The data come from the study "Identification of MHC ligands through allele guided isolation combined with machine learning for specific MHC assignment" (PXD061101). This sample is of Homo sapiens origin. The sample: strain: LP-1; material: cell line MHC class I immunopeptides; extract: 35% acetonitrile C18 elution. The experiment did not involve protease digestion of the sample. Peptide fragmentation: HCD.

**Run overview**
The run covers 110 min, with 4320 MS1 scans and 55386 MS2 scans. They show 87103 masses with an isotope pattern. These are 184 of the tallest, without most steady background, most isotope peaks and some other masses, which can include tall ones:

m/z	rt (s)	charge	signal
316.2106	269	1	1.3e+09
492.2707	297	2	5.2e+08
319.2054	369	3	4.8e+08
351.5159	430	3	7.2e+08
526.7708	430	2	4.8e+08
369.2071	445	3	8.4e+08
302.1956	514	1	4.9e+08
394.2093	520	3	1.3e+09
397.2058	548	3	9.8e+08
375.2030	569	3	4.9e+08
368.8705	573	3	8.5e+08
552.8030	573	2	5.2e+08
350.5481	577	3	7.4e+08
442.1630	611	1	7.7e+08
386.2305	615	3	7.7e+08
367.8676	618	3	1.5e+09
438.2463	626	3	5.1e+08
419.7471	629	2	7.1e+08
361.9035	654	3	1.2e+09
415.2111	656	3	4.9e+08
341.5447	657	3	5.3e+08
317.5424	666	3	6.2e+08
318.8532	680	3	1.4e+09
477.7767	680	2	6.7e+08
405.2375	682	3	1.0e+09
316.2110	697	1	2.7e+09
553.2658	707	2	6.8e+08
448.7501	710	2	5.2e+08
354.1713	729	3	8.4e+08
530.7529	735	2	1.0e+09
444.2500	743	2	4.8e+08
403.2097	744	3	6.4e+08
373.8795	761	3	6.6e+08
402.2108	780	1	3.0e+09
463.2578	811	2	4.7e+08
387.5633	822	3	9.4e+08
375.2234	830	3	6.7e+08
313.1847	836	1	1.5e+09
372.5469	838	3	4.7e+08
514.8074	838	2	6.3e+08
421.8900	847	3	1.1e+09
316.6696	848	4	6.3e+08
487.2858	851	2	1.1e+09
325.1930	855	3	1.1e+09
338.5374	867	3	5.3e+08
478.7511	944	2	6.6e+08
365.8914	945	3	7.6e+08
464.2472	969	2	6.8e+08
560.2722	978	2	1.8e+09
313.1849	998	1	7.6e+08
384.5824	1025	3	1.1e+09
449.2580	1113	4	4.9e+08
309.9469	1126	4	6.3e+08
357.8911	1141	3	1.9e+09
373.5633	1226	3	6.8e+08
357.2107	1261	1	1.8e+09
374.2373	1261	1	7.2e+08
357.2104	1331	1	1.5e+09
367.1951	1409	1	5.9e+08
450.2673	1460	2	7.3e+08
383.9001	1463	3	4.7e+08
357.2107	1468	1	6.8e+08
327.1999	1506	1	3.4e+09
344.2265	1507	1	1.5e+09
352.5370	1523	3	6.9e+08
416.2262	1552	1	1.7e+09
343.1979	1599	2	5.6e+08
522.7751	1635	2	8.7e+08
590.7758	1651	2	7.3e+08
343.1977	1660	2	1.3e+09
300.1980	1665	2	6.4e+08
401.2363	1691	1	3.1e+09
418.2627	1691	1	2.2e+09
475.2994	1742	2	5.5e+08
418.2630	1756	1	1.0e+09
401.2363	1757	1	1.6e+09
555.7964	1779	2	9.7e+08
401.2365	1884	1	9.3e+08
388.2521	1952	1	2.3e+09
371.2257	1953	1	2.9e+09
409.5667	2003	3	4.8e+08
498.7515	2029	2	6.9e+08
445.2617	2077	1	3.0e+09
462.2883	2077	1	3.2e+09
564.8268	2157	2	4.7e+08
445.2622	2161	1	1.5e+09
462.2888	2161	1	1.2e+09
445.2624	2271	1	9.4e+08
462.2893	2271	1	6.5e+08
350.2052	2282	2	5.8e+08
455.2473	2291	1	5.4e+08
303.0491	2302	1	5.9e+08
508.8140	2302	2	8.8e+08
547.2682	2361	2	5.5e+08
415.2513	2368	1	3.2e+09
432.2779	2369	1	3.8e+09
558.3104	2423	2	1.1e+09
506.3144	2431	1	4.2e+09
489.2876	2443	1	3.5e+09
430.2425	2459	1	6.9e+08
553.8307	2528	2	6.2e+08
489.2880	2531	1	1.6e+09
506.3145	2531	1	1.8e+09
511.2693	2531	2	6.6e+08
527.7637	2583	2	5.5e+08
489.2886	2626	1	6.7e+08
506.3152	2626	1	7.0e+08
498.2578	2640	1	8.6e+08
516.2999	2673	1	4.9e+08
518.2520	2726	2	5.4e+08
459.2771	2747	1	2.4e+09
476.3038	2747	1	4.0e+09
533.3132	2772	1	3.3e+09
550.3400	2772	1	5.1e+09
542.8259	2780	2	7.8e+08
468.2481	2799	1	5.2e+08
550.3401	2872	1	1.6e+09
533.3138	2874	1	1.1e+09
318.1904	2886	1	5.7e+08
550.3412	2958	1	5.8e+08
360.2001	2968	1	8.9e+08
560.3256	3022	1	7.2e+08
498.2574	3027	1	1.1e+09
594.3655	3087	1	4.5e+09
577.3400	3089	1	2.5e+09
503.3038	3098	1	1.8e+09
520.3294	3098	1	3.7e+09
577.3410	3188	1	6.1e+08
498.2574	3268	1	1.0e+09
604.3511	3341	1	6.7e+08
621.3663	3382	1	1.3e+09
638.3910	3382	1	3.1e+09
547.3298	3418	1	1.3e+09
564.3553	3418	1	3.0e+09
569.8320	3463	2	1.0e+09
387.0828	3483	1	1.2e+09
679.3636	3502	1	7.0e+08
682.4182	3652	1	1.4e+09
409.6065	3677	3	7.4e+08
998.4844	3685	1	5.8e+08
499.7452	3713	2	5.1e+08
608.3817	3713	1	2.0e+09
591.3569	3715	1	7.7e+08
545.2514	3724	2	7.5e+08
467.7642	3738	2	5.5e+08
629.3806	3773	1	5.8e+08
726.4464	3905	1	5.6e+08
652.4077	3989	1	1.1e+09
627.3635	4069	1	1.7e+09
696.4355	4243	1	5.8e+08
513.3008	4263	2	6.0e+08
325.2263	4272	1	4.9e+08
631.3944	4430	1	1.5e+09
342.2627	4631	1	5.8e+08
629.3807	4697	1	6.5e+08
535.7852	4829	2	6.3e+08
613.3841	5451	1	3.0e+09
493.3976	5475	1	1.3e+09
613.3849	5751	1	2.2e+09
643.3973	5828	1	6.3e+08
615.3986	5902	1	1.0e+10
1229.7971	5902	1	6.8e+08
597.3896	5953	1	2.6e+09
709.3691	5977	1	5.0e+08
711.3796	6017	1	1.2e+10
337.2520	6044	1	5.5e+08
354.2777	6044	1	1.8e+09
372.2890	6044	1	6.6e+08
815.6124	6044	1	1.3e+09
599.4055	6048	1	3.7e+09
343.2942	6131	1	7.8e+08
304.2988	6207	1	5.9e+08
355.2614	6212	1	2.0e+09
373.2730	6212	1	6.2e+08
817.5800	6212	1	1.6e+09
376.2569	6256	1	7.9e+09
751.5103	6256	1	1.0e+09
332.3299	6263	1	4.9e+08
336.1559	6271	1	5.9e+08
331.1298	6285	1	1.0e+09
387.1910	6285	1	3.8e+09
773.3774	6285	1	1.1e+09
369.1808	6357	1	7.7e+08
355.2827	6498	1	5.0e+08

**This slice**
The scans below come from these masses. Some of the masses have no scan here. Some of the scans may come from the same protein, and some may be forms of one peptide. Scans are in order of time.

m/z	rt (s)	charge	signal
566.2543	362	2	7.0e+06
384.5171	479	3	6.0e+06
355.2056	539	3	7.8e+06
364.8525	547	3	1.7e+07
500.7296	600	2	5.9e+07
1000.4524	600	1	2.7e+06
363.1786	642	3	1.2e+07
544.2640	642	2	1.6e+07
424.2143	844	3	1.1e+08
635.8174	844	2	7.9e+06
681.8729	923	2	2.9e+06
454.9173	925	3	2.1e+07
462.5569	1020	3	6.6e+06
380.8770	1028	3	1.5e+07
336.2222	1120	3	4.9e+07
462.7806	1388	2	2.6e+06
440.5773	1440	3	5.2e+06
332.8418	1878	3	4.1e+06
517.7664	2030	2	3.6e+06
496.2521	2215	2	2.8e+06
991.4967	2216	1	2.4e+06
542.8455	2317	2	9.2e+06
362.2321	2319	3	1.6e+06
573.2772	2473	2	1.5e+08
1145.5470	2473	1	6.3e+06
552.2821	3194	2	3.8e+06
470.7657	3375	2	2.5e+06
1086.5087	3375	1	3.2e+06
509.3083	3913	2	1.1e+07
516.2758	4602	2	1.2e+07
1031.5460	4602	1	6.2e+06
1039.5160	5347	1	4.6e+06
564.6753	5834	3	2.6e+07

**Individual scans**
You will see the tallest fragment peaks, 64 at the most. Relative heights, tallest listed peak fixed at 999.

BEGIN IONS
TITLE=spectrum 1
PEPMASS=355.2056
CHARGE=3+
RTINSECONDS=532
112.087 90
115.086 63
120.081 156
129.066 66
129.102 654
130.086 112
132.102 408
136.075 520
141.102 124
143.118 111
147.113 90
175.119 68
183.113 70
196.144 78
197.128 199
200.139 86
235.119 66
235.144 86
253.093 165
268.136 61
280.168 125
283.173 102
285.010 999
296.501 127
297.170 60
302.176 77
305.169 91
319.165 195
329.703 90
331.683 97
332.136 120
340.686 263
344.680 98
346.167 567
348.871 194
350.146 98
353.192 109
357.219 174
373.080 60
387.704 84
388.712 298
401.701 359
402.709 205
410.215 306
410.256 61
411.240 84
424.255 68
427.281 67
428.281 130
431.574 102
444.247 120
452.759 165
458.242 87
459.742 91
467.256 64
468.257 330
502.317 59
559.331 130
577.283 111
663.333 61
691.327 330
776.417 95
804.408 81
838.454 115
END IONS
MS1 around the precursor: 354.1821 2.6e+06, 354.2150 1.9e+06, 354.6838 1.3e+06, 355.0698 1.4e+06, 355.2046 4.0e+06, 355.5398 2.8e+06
Best hit: KPADRHNLL
Probability: 0.95
From: Endoplasmic reticulum mannosyl-oligosaccharide 1,2-alpha-mannosidase (MAN1B1, Q9UKM7)
Interpreted peaks: y1 132.102 | b7-NH3++ 401.701 | y8++ 468.257 | b7++ 410.215 | b3-NH3 280.168 | y7 838.454 | b6++ 353.192 | b6-NH3++ 344.680 | y8-NH3++ 459.742 | immonium R-NH3 112.087 | b8-NH3++ 458.242

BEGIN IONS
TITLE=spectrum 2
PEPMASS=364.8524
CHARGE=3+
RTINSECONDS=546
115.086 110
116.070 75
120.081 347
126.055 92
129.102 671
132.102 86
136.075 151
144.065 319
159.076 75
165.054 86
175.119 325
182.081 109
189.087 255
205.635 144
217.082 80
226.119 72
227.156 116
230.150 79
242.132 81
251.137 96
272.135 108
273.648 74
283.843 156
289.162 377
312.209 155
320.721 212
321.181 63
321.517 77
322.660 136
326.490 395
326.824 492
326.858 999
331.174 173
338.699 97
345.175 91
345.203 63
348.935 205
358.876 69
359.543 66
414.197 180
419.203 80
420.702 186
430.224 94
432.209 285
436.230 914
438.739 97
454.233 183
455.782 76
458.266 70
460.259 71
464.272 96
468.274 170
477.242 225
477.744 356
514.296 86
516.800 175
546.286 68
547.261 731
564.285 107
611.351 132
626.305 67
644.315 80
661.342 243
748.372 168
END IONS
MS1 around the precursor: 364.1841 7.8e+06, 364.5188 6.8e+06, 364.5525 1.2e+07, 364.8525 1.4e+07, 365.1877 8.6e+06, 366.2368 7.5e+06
Best hit: DTKSPQFNR
Probability: 0.99
From: Sister chromatid cohesion protein PDS5 homolog A (PDS5A, Q29RF7) (or a close relative)
Interpreted peaks: y3 436.230 | y4-NH3 547.261 | y2 289.162 | immonium F 120.081 | y1 175.119 | b4 432.209 | a2 189.087 | y5 661.342 | b4-H2O 414.197 | y5++ 331.174 | y6 748.372 | y5-NH3++ 322.660 | y2-NH3 272.135 | y4 564.285 | y7++ 438.739 | y7-NH3++ 430.224 | b3 345.175 | y5-NH3 644.315 | b2 217.082 | y3-NH3 419.203

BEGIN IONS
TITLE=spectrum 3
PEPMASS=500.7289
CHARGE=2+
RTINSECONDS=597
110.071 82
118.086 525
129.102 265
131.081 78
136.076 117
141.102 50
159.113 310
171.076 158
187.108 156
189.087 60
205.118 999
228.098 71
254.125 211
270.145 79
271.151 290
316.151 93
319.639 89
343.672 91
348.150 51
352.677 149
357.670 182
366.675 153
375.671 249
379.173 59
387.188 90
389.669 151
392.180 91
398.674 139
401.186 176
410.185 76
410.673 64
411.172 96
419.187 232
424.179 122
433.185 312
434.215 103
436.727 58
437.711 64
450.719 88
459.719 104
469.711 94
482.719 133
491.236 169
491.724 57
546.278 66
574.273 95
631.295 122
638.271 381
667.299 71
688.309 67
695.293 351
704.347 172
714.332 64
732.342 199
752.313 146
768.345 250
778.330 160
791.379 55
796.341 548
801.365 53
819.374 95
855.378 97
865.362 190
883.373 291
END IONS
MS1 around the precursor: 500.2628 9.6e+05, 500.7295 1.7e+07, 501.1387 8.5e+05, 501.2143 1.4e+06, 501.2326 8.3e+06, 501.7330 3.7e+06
Best hit: NRYGM[+15.9949]GTSV
Probability: 0.99
From: Pyruvate dehydrogenase E1 component subunit alpha, somatic form, mitochondrial (PDHA1, P08559)
Interpreted peaks: y2 205.118 | b7 796.341 | y1 118.086 | b5 638.271 | b6 695.293 | b8-H2O++ 433.185 | b8 883.373 | b2 271.151 | a7 768.345 | b2-NH3 254.125 | b7-CH4SO 732.342 | b8-H2O 865.362 | b4 491.236 | b7-H2O 778.330 | int(TS-H2O) 171.076 | y2-H2O 187.108 | b7-H2O++ 389.669 | b7++ 398.674 | b6-CH4SO 631.295 | immonium Y 136.076 | b3 434.215 | a8 855.378 | b5-CH4SO 574.273 | b8-CH4SO 819.374 | b5++ 319.639 | a6 667.299 | int(TS) 189.087 | p-H2O++ 491.724 | b6++ 348.150

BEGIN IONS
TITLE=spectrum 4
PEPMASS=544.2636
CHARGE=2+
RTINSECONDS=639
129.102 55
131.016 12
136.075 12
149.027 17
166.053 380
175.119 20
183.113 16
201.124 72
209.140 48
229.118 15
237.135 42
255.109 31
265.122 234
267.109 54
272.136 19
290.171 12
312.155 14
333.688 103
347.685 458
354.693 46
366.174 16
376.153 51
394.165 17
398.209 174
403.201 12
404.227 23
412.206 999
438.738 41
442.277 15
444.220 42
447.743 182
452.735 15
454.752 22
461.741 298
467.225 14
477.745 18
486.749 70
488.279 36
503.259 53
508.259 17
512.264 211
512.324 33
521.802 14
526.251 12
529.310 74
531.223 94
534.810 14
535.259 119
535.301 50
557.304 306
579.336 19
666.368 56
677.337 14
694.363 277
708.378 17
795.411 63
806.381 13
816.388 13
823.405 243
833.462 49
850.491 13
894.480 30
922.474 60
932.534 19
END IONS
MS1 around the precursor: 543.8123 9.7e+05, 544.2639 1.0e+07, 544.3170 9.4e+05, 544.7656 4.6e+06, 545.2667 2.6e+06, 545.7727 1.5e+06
Best hit: DRTAIHEVM[+15.9949]
Probability: 0.99
From: DNA replication licensing factor MCM3 (MCM3, P25205) (or a close relative)
Interpreted peaks: b7++ 412.206 | b6++ 347.685 | y1 166.053 | b5 557.304 | b8++ 461.741 | b6 694.363 | b7 823.405 | y2 265.122 | p-CH4SO++ 512.264 | p-H2O++ 535.259 | y4 531.223 | a5 529.310 | y2-CH4SO 201.124 | y8++ 486.749 | a7 795.411 | b8 922.474 | a6 666.368 | int(HE) 267.109 | y3-H2O 376.153 | b4 444.220 | b2-NH3 255.109 | a8 894.480 | y8-CH4SO++ 454.752 | b2 272.136 | y8-H2O++ 477.745 | y3 394.165 | int(HEV) 366.174 | b8-H2O++ 452.735 | int(EV) 229.118 | int(RTAI) 442.277 | y4-CH4SO 467.225 | b6-NH3 677.337 | y7 816.388 | b7-NH3 806.381 | b7-H2O++ 403.201

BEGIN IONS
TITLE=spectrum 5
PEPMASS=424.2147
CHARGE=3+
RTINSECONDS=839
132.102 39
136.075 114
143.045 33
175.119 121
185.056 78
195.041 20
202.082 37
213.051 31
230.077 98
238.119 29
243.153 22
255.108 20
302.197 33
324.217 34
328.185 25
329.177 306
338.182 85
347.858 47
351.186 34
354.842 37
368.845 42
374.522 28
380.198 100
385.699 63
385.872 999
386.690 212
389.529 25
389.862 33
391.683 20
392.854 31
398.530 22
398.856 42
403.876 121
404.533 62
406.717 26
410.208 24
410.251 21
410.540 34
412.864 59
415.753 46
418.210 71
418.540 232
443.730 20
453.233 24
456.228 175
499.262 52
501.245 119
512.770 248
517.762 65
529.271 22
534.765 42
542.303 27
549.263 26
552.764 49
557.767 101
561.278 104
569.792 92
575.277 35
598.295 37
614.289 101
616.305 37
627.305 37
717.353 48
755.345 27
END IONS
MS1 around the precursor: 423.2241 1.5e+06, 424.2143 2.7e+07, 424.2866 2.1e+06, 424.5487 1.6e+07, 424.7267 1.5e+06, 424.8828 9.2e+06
Best hit: DNLRDRYYR
Probability: 0.99
From: Collagen alpha-1(VI) chain (COL6A1, P12109)
Interpreted peaks: y8+++ 385.872 | y4++ 329.177 | y7-NH3++ 512.770 | p-NH3+++ 418.540 | y5++ 386.690 | y6-NH3++ 456.228 | y1 175.119 | y3 501.245 | immonium Y 136.075 | b5 614.289 | b2 230.077 | y8-NH3++ 569.792 | y2 338.182 | p-H2O+++ 418.210 | b6++ 385.699 | b4 499.262 | y7+++ 347.858 | a2 202.082 | b2-NH3 213.051 | y5-NH3 755.345

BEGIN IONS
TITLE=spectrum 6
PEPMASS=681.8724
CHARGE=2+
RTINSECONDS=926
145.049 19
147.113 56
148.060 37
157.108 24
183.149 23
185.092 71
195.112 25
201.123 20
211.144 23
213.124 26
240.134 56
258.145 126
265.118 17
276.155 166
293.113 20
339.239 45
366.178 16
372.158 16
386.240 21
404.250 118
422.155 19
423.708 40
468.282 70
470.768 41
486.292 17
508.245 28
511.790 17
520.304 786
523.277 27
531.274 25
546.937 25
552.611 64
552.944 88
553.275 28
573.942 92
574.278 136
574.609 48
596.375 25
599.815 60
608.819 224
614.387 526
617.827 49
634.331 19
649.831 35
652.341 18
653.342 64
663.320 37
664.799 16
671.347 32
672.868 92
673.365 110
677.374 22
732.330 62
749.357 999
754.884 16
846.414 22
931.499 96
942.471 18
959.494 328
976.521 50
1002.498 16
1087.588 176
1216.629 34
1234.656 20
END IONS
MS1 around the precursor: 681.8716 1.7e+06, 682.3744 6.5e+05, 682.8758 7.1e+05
Best hit: RVYNTDPLKEK
Probability: 0.99
From: WD repeat domain phosphoinositide-interacting protein 3 (WDR45B, Q5MNZ6)
Interpreted peaks: b6 749.357 | y5 614.387 | b8 959.494 | b10++ 608.819 | b9 1087.588 | y2 276.155 | y2-H2O 258.145 | y3 404.250 | p-NH3++ 673.365 | a8 931.499 | p-H2O++ 672.868 | int(PLKE) 468.282 | b6-NH3 732.330 | b10-H2O++ 599.815 | y1 147.113 | int(PLK) 339.239 | b7++ 423.708 | b10 1216.629 | y5-H2O 596.375 | int(PL) 211.144 | int(PL-CO) 183.149 | b7 846.414 | y3-H2O 386.240 | b5 634.331 | b8-NH3 942.471 | b6-H2O++ 366.178

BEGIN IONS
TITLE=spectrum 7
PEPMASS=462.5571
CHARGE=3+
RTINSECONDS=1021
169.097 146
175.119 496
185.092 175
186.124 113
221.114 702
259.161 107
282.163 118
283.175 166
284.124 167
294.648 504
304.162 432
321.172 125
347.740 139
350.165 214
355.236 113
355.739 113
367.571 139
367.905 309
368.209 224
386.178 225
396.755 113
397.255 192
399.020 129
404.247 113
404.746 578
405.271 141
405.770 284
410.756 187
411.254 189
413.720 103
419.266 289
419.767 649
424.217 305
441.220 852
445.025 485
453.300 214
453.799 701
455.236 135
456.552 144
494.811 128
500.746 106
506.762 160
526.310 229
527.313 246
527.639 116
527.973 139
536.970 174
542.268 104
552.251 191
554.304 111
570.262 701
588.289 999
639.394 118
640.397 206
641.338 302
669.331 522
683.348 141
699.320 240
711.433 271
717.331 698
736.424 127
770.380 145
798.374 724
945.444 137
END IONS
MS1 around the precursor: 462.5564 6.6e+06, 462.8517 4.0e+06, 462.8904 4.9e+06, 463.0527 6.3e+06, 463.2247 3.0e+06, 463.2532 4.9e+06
Best hit: DNRPSVEFHER
Probability: 0.99
From: WW domain-binding protein 4 (WBP4, O75554)
Interpreted peaks: y4 588.289 | y3 441.220 | b7 798.374 | y3++ 221.114 | b5 570.262 | y5 717.331 | b6 669.331 | y4++ 294.648 | y1 175.119 | y2 304.162 | y10+++ 424.217 | a6 641.338 | y5-H2O 699.320 | b3 386.178 | y5-H2O++ 350.165 | b5-H2O 552.251 | int(PS) 185.092 | a7 770.380 | p-H2O+++ 456.552 | b8 945.444 | int(NRPS) 455.236 | y8++ 500.746 | a5 542.268

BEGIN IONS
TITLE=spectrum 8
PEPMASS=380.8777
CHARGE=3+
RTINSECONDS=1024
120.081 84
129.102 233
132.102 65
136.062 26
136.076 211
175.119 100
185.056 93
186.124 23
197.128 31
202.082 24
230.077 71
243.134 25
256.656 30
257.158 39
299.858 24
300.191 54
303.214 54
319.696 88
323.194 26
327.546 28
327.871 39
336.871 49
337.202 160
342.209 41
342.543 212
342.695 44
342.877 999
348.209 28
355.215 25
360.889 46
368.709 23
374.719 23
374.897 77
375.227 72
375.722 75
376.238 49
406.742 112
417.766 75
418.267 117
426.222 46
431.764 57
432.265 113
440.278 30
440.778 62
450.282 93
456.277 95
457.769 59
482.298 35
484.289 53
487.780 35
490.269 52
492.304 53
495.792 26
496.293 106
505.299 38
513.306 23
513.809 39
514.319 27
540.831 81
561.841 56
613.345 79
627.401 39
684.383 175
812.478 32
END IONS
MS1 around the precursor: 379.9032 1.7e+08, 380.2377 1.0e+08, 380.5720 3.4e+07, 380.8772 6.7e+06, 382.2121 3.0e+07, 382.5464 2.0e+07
Best hit: DNVKAYFKR
Probability: 0.99
From: AH receptor-interacting protein (AIP, O00170)
Interpreted peaks: immonium Y 136.076 | y5 684.383 | y6++ 406.742 | y1 175.119 | y7++ 456.277 | y3 450.282 | immonium F 120.081 | y4 613.345 | b2 230.077 | y2 303.214 | y5++ 342.695 | y6 812.478 | a2 202.082

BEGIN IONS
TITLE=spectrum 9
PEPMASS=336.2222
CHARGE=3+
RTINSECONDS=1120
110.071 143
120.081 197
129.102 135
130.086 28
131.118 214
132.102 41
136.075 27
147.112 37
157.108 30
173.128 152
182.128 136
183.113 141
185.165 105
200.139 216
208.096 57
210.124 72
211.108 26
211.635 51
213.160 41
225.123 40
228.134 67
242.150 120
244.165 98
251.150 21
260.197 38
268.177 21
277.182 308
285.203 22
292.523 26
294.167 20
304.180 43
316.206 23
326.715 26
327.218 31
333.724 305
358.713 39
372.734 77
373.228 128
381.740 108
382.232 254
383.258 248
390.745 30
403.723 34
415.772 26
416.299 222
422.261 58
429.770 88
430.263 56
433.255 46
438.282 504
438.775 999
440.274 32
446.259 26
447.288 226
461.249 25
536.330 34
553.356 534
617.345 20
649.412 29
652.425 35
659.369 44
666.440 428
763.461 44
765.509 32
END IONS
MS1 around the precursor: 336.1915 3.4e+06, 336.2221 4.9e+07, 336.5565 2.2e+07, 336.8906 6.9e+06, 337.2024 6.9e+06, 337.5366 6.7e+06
Best hit: LQVLHRKL
Probability: 0.99
From: Nucleolar protein 9 (NOP9, Q86U38)
Interpreted peaks: y7-NH3++ 438.775 | y4 553.356 | b7++ 438.282 | y5 666.440 | y4++ 277.182 | y5++ 333.724 | y6++ 383.258 | y7++ 447.288 | y3 416.299 | y3-NH3++ 200.139 | immonium H 110.071 | b2 242.150 | int(VL-CO) 185.165 | b7-NH3++ 429.770 | int(QV) 228.134 | int(HRK) 422.261 | y1 132.102 | int(VL) 213.160 | b2-NH3 225.123 | y2 260.197 | y4-NH3 536.330 | y6 765.509 | y5-NH3 649.412 | int(RK) 285.203 | int(LH) 251.150 | int(HR) 294.167

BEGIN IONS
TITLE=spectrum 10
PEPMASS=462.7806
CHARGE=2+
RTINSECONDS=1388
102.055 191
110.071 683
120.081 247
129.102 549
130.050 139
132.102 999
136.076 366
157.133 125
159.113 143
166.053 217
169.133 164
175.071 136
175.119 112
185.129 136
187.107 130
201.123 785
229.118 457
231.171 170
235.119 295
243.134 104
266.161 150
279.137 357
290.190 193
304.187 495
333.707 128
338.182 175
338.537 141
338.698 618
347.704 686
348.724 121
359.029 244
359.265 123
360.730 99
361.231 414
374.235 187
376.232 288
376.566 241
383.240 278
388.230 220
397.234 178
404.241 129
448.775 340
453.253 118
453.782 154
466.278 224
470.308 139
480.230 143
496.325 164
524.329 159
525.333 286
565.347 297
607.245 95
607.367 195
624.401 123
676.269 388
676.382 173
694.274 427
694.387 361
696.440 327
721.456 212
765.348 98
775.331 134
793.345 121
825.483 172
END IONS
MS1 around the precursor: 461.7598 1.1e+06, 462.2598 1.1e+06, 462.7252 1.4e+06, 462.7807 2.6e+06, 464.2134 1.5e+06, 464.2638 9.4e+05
Best hit: VESLHKVL
Probability: 0.99
From: Nucleoporin p54 (NUP54, Q7Z3B4)
Interpreted peaks: y1 132.102 | a2 201.123 | immonium H 110.071 | b2 229.118 | b6 694.387 | y6 696.440 | int(SLHK) 466.278 | b7-H2O++ 388.230 | immonium E 102.055 | b7++ 397.234 | int(SLH) 338.182 | b6-H2O 676.382 | y7 825.483 | y2 231.171 | y4 496.325 | y7-H2O++ 404.241 | y3 359.265 | y6++ 348.724

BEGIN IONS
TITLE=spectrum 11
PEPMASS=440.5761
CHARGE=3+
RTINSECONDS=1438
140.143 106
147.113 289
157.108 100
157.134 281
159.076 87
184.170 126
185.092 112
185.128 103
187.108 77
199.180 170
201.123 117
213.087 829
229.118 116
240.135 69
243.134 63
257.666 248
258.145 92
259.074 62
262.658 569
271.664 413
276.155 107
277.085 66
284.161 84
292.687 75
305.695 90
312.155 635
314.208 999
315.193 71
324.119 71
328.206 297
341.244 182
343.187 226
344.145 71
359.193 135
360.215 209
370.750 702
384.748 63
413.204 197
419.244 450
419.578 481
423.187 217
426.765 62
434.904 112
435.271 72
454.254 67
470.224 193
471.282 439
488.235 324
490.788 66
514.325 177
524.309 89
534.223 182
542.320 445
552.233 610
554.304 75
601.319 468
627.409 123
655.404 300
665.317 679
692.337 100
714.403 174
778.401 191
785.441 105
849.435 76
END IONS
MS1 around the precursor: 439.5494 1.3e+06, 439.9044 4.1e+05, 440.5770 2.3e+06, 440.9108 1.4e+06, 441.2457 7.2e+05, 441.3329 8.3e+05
Best hit: RWKALIEM[+15.9949]EK
Probability: 0.99
From: Non-POU domain-containing octamer-binding protein (NONO, Q15233)
Interpreted peaks: y5 665.317 | y4 552.233 | b4-H2O++ 262.658 | p-CH4SO+++ isotope 419.578 | y5-CH4SO 601.319 | p-CH4SO+++ 419.244 | b4 542.320 | b3 471.282 | b4++ 271.664 | y4-CH4SO 488.235 | b5 655.404 | b5++ 328.206 | y1 147.113 | b2 343.187 | y3 423.187 | y6 778.401 | y4-H2O 534.223 | a4 514.325 | y6-CH4SO 714.403 | y3-CH4SO 359.193 | a5 627.409 | p-NH3+++ 434.904 | y2 276.155 | y7-CH4SO 785.441 | y2-H2O 258.145 | b4-H2O 524.309 | y7 849.435 | a2 315.193 | b3-NH3 454.254 | b6++ 384.748

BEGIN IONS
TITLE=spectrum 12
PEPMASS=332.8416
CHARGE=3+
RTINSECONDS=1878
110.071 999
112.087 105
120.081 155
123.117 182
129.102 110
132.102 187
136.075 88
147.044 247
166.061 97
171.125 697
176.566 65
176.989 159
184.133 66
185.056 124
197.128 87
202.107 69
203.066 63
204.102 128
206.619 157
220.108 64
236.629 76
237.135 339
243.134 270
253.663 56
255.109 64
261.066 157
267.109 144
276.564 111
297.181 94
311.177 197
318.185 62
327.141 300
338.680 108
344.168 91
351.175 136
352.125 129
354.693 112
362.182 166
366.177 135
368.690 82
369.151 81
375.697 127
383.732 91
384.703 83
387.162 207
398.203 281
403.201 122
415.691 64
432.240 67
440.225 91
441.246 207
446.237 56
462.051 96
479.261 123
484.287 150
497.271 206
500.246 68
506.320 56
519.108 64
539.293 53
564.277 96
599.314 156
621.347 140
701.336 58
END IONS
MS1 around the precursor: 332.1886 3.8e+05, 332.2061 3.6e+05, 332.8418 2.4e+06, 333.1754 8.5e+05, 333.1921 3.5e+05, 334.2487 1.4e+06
Best hit: DDRIVHEL
Probability: 0.99
From: Protein MIX23 (MIX23, Q4VC31)
Interpreted peaks: immonium H 110.071 | y3 398.203 | y2-H2O 243.134 | b3 387.162 | y7++ 441.246 | y4 497.271 | y1 132.102 | b5 599.314 | int(DRIV) 484.287 | int(VHE) 366.177 | y4-H2O 479.261 | immonium R-NH3 112.087 | y6++ 383.732 | b6++ 368.690 | b3-H2O 369.151 | b4 500.246 | y7-H2O++ 432.240 | a2 203.066 | int(RIVH) 506.320

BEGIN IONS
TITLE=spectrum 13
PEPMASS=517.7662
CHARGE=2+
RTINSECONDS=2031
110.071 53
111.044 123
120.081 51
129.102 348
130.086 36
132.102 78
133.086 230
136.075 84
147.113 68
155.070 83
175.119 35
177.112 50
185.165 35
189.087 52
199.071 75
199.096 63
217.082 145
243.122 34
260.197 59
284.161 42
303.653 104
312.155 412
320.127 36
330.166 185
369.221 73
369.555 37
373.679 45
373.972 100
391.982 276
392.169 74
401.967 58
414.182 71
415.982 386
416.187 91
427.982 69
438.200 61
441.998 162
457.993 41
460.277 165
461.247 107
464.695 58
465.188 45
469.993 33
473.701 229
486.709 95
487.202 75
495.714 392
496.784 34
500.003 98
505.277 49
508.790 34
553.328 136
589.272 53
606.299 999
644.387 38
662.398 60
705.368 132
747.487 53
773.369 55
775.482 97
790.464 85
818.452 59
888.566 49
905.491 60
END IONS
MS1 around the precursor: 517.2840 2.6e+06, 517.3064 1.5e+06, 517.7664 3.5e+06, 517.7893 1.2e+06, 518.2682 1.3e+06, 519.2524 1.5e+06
Best hit: DTLVPYGNR
Probability: 0.99
From: Transmembrane protein 201 (TMEM201, Q5SNT2)
Interpreted peaks: y5 606.299 | b3-H2O 312.155 | b3 330.166 | b2 217.082 | y6 705.368 | y5++ 303.653 | immonium Y 136.075 | b2-H2O 199.071 | y7 818.452 | y5-NH3 589.272 | a2 189.087 | y1 175.119

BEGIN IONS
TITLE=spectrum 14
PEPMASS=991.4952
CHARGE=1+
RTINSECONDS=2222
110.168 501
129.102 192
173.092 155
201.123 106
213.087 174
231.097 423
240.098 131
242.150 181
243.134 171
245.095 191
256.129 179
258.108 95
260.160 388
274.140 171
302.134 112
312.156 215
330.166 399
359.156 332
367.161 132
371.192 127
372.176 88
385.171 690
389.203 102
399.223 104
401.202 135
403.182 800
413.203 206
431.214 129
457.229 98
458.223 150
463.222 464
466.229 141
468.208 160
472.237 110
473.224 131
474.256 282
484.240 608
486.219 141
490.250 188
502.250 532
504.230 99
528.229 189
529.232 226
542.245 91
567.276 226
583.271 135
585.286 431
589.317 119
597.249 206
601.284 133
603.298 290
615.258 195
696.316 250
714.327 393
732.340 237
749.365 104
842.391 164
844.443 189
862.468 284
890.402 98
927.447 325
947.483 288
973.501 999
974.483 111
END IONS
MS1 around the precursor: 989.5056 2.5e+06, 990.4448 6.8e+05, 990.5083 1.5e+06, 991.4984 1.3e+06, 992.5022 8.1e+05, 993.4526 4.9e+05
Best hit: TATEVTEQL
Probability: 0.99
From: Dynein axonemal heavy chain 2 (DNAH2, Q9P225)
Interpreted peaks: b4 403.182 | b4-H2O 385.171 | b5-H2O 484.240 | b5 502.250 | b6-H2O 585.286 | int(TE) 231.097 | int(TEV) 330.166 | b7-H2O 714.327 | y2 260.160 | int(TEQ) 359.156 | b6 603.298 | a5 474.256 | b7 732.340 | int(TEV-H2O) 312.156 | y4 490.250 | y2-H2O 242.150 | int(TE-H2O) 213.087 | b3 274.140 | b8-H2O 842.391 | b2 173.092 | int(VTEQ) 458.223 | int(ATEV) 401.202 | int(EQ-H2O) 240.098 | y4-NH3 473.224 | int(TEVT) 431.214 | y3-H2O 371.192 | y5 589.317 | int(ATE) 302.134 | y4-H2O 472.237 | int(VT) 201.123 | y3 389.203 | int(EQ) 258.108

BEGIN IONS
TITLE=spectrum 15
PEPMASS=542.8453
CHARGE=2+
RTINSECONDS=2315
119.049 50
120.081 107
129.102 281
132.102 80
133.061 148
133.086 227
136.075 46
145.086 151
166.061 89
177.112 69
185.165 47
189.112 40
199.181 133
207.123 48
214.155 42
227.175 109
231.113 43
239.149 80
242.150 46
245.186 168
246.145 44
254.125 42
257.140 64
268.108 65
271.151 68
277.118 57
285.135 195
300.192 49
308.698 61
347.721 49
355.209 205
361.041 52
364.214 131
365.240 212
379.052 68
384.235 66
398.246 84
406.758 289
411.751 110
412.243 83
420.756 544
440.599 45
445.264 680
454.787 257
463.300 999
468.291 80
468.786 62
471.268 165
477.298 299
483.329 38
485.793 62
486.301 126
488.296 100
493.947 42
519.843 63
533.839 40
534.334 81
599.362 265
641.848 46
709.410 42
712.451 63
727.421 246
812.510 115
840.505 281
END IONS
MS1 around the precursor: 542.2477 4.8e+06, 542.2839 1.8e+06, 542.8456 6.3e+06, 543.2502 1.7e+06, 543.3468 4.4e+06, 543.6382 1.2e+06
Best hit: NRLSKQLLL
Probability: 0.95
From: Multiple C2 and transmembrane domain-containing protein 1 (MCTP1, Q6DN14)
Interpreted peaks: b7++ 420.756 | b8++ 477.298 | b7 840.505 | b5 599.362 | b6 727.421 | b6-H2O++ 355.209 | y2 245.186 | b4 471.268 | b6++ 364.214 | a7 812.510 | b7-H2O++ 411.751 | y2-H2O 227.175 | b7-NH3++ 412.243 | p-NH3++ 534.334 | b8-H2O++ 468.291 | y1 132.102 | b2 271.151 | b3 384.235 | b8-NH3++ 468.786 | b6-H2O 709.410 | b2-NH3 254.125 | p-H2O++ 533.839 | int(KQLL) 483.329

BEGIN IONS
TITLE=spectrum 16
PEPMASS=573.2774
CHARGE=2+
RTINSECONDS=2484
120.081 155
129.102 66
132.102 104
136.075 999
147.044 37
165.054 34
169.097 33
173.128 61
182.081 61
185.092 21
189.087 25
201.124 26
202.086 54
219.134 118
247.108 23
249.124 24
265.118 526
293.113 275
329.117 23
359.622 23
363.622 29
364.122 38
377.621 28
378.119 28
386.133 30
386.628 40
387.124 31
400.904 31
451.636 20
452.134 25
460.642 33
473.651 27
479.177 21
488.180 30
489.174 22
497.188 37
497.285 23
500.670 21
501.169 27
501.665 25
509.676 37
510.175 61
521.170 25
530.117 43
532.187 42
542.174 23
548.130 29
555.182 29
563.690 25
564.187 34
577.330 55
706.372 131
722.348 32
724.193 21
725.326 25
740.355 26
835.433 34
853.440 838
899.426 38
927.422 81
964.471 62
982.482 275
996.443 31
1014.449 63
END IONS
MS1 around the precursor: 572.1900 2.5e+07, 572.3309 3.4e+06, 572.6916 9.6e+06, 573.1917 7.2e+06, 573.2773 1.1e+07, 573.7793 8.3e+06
Best hit: YEFERTTSI
Probability: 0.99
From: Centrosomal protein of 76 kDa (CEP76, Q8TAP6)
Interpreted peaks: immonium Y 136.075 | y7 853.440 | a2 265.118 | b2 293.113 | y8 982.482 | immonium F 120.081 | y6 706.372 | y2 219.134 | y1 132.102 | b7 927.422 | b8 1014.449 | y8-H2O 964.471 | y5 577.330 | a7 899.426 | y7-H2O 835.433 | b8-H2O 996.443 | y2-H2O 201.124 | b5 725.326 | int(TS) 189.087

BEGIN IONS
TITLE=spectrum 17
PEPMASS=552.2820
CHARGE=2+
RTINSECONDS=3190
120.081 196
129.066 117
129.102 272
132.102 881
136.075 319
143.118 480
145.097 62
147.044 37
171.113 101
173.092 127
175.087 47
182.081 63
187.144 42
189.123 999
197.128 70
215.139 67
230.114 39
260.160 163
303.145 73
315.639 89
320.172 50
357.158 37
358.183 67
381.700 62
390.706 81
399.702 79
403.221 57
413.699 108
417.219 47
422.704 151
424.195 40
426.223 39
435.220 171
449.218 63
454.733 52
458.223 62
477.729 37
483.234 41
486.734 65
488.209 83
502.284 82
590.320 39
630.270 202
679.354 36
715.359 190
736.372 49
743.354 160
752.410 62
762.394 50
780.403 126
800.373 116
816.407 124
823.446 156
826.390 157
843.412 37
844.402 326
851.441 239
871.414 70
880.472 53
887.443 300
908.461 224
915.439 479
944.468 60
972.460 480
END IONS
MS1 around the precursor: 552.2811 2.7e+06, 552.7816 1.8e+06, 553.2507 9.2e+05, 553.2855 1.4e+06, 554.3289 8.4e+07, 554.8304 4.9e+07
Best hit: YRYM[+15.9949]LTAGL
Probability: 0.99
From: GPI ethanolamine phosphate transferase 1 (PIGN, O95427)
Interpreted peaks: y2 189.123 | y1 132.102 | b8 972.460 | b7 915.439 | b6 844.402 | immonium Y 136.075 | a7 887.443 | b7-CH4SO 851.441 | b8-CH4SO 908.461 | b4 630.270 | a5 715.359 | y3 260.160 | b5 743.354 | b6-H2O 826.390 | b6++ 422.704 | int(TA) 173.092 | b6-CH4SO 780.403 | a6 816.407 | int(AG) 129.066 | b6-H2O++ 413.699 | y2-H2O 171.113 | b4++ 315.639 | b2-NH3 303.145 | int(LT-H2O) 197.128 | int(LT) 215.139 | b8++ 486.734 | b7-H2O++ 449.218 | int(TA-CO) 145.097 | b7++ 458.223 | a8 944.468 | b2 320.172 | int(LT-CO) 187.144 | b3 483.234 | int(TAG) 230.114 | b8-H2O++ 477.729 | b5-CH4SO 679.354

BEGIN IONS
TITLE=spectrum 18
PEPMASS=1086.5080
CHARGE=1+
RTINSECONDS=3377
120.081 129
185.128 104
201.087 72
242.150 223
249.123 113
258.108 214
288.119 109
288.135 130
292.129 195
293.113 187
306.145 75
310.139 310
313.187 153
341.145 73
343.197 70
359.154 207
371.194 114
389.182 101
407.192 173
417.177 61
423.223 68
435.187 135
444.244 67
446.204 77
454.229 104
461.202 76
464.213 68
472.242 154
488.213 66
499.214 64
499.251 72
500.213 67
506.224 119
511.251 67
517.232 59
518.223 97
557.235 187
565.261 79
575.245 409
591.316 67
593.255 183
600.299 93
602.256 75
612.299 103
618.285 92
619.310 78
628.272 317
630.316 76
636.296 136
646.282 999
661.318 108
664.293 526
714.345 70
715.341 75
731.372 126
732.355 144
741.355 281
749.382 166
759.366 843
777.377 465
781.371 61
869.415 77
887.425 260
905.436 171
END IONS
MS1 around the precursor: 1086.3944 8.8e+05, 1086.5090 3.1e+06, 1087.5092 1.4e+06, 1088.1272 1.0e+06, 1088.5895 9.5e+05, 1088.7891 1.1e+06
Best hit: GTFTGEALQY
Probability: 0.99
From: Collagen alpha-1(VI) chain (COL6A1, P12109)
Interpreted peaks: b7-H2O 646.282 | b8-H2O 759.366 | b7 664.293 | b8 777.377 | b6-H2O 575.245 | y2 310.139 | b9-H2O 887.425 | int(LQ) 242.150 | int(GEA) 258.108 | int(TGEA) 359.154 | y2-H2O 292.129 | b6 593.255 | b4 407.192 | b9 905.436 | a8 749.382 | int(ALQ) 313.187 | a7 636.296 | int(FTGE) 435.187 | immonium F 120.081 | int(GEAL) 371.194 | int(TF) 249.123 | int(TGE) 288.119 | int(AL) 185.128 | a6 565.261 | b5-H2O 446.204 | b3 306.145 | int(EA) 201.087 | b5 464.213 | y3 423.223 | y7 781.371

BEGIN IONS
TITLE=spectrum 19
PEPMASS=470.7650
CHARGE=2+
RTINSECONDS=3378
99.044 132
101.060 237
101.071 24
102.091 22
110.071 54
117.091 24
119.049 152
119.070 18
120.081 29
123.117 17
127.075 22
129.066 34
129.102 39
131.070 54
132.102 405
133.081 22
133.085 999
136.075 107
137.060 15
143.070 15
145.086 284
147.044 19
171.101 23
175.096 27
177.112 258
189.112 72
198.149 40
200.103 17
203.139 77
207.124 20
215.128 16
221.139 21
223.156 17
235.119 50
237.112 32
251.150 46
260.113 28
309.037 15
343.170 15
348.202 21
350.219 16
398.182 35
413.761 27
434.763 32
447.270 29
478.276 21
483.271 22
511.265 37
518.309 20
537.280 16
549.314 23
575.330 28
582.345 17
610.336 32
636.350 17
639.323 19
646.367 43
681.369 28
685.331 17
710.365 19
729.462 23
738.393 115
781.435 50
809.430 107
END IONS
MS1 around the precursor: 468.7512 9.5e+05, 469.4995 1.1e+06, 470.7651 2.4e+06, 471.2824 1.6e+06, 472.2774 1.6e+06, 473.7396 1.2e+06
Best hit: YPHLVAGAL
Probability: 0.99
From: Dipeptidyl peptidase 2 (DPP7, Q9UHL4)
Interpreted peaks: y1 132.102 | b7 738.393 | immonium Y 136.075 | b8 809.430 | y2 203.139 | immonium H 110.071 | a8 781.435 | b4 511.265 | b3 398.182 | b5 610.336 | int(PHLV) 447.270 | b6 681.369 | int(PHLVAG) 575.330 | a4 483.271 | int(PHL) 348.202 | int(PHLVA) 518.309 | int(AGA) 200.103 | int(HLV) 350.219

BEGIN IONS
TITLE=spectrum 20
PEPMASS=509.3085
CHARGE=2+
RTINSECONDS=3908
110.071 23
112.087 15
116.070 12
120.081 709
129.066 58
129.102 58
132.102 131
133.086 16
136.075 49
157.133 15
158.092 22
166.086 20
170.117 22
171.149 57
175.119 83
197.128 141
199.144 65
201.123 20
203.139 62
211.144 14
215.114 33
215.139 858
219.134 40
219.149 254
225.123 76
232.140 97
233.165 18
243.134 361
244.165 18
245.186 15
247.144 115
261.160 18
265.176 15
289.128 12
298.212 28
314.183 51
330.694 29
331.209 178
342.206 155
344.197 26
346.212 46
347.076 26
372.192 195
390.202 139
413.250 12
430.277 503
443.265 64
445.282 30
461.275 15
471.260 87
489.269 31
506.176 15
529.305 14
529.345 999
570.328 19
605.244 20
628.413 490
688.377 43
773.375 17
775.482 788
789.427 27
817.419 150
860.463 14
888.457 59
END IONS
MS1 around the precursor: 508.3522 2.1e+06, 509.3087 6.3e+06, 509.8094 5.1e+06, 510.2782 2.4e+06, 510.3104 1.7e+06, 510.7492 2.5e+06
Best hit: EIFVVVVGR
Probability: 0.99
From: Collagen alpha-1(VI) chain (COL6A1, P12109)
Interpreted peaks: y5 529.345 | a2 215.139 | y7 775.482 | immonium F 120.081 | y4 430.277 | y6 628.413 | b2 243.134 | int(FV-CO) 219.149 | b3-H2O 372.192 | y3 331.209 | b3 390.202 | int(FV) 247.144 | y2 232.140 | b4-H2O 471.260 | y1 175.119 | b2-H2O 225.123 | int(VV) 199.144 | int(VV-CO) 171.149 | y3-NH3 314.183 | int(FVV) 346.212 | y2-NH3 215.114 | b4 489.269 | int(FVVV) 445.282 | int(VVV) 298.212 | y1-NH3 158.092 | b5-H2O 570.328 | int(IF) 261.160 | int(IF-CO) 233.165 | a4 461.275 | immonium R-NH3 112.087 | y5++ 265.176 | y4-NH3 413.250

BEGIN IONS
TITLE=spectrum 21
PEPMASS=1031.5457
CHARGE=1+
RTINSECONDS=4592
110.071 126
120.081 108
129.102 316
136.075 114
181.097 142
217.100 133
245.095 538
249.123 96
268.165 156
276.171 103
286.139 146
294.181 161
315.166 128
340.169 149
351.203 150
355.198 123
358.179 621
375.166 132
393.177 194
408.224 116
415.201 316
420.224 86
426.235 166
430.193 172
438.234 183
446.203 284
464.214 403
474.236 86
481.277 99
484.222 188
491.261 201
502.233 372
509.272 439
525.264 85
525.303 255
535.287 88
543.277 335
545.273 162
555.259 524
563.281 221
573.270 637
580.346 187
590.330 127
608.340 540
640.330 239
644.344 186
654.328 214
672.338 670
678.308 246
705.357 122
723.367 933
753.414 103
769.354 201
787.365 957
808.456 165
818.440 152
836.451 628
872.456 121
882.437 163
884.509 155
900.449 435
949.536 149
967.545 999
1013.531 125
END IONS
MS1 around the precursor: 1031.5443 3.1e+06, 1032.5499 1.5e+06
Best hit: M[+15.9949]PLGSAVDIL
Probability: 0.99
From: DNA replication licensing factor MCM3 (MCM3, P25205)
Interpreted peaks: p-CH4SO 967.545 | b8 787.365 | b8-CH4SO 723.367 | b7 672.338 | b6 573.270 | b9-CH4SO 836.451 | b3 358.179 | b7-CH4SO 608.340 | b2 245.095 | b6-H2O 555.259 | b6-CH4SO 509.272 | b9 900.449 | b5 502.233 | b4 415.201 | int(PLGSAV) 525.303 | b7-H2O 654.328 | b8-H2O 769.354 | b5-H2O 484.222 | a7 644.344 | b5-CH4SO 438.234 | int(PLGSA) 426.235 | b9-H2O 882.437 | a6 545.273 | b3-CH4SO 294.181 | int(PLG) 268.165 | y9 884.509 | b4-CH4SO 351.203 | int(AVD) 286.139 | b2-CH4SO 181.097 | a2 217.100 | int(GSAV) 315.166 | p-H2O 1013.531 | int(PLGS) 355.198 | a9 872.456 | a5 474.236

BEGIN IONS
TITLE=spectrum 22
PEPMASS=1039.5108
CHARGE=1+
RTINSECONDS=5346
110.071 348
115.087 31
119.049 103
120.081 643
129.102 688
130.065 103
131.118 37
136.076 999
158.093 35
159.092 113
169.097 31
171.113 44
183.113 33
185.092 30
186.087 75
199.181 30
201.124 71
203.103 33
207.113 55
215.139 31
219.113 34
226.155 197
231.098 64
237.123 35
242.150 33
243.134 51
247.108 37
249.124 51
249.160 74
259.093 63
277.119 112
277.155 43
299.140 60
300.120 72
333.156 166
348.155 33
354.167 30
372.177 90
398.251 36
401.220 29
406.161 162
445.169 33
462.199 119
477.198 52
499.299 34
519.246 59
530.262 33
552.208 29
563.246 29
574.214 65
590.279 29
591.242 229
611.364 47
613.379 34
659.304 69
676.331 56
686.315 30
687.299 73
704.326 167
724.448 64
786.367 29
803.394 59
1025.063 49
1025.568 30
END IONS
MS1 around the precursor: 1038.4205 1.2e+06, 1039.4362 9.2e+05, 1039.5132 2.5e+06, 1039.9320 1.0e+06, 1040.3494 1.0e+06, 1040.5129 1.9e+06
Best hit: NAFEELVAF
Probability: 0.99
From: DNA replication licensing factor MCM3 (MCM3, P25205)
Interpreted peaks: immonium F 120.081 | b5 591.242 | b6 704.326 | b3 333.156 | int(FEE) 406.161 | b4 462.199 | int(EEL) 372.177 | b2 186.087 | b6-NH3 687.299 | b5-NH3 574.214 | int(FEEL) 519.246 | b7 803.394 | a6 676.331 | int(AFEE) 477.198 | y2 237.123 | a2 158.093 | y2-H2O 219.113 | int(AFE) 348.155 | b4-NH3 445.169 | int(EEL-H2O) 354.167 | b6-H2O 686.315 | a5 563.246 | b7-NH3 786.367

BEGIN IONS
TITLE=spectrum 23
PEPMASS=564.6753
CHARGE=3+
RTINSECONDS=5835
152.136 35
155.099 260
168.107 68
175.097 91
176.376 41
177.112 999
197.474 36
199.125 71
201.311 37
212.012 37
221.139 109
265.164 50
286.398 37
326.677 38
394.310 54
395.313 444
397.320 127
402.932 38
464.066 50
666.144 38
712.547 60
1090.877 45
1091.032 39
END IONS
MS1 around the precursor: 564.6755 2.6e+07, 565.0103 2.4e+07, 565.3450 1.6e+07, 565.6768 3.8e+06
Best hit: not identified

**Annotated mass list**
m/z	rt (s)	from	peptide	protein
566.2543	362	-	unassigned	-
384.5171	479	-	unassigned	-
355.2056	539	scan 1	KPADRHNLL	MAN1B1
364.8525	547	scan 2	DTKSPQFNR	PDS5A (or a close relative)
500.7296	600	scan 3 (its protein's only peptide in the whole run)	NRYGM[+15.9949]GTSV	PDHA1 (rests on one peptide)
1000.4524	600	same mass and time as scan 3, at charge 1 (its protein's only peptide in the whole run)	NRYGM[+15.9949]GTSV	PDHA1 (rests on one peptide)
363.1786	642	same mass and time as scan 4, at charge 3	DRTAIHEVM[+15.9949]	MCM3 (or a close relative)
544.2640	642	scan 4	DRTAIHEVM[+15.9949]	MCM3 (or a close relative)
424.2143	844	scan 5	DNLRDRYYR	COL6A1
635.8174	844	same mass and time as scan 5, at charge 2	DNLRDRYYR	COL6A1
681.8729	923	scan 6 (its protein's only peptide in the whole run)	RVYNTDPLKEK	WDR45B (rests on one peptide)
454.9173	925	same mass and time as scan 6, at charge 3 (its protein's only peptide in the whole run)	RVYNTDPLKEK	WDR45B (rests on one peptide)
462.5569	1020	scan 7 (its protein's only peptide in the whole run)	DNRPSVEFHER	WBP4 (rests on one peptide)
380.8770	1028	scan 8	DNVKAYFKR	AIP
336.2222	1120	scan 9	LQVLHRKL	NOP9
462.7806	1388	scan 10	VESLHKVL	NUP54
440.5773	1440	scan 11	RWKALIEM[+15.9949]EK	NONO
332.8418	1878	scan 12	DDRIVHEL	MIX23
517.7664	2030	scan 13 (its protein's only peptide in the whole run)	DTLVPYGNR	TMEM201 (rests on one peptide)
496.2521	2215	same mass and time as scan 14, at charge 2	TATEVTEQL	DNAH2
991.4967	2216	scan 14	TATEVTEQL	DNAH2
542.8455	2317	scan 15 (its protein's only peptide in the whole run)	NRLSKQLLL	MCTP1 (rests on one peptide)
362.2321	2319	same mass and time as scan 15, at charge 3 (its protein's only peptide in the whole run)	NRLSKQLLL	MCTP1 (rests on one peptide)
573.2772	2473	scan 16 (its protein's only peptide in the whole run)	YEFERTTSI	CEP76 (rests on one peptide)
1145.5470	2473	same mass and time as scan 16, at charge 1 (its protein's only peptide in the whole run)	YEFERTTSI	CEP76 (rests on one peptide)
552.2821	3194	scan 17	YRYM[+15.9949]LTAGL	PIGN
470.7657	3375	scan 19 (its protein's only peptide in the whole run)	YPHLVAGAL	DPP7 (rests on one peptide)
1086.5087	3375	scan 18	GTFTGEALQY	COL6A1
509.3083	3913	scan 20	EIFVVVVGR	COL6A1
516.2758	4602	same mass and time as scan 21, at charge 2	M[+15.9949]PLGSAVDIL	MCM3
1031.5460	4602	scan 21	M[+15.9949]PLGSAVDIL	MCM3
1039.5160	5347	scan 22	NAFEELVAF	MCM3
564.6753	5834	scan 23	unassigned	-

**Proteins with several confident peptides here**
- Scans 4, 21 and 22: 3 peptides of DNA replication licensing factor MCM3 (MCM3, P25205). These scans cover residues 68-76, 418-426 and 518-527 of its 808 residues. 1 of the peptides could also come from a close relative.
- Scans 5, 18 and 20: 3 peptides of Collagen alpha-1(VI) chain (COL6A1, P12109). These scans cover residues 71-79, 700-709 and 968-976 of its 1028 residues.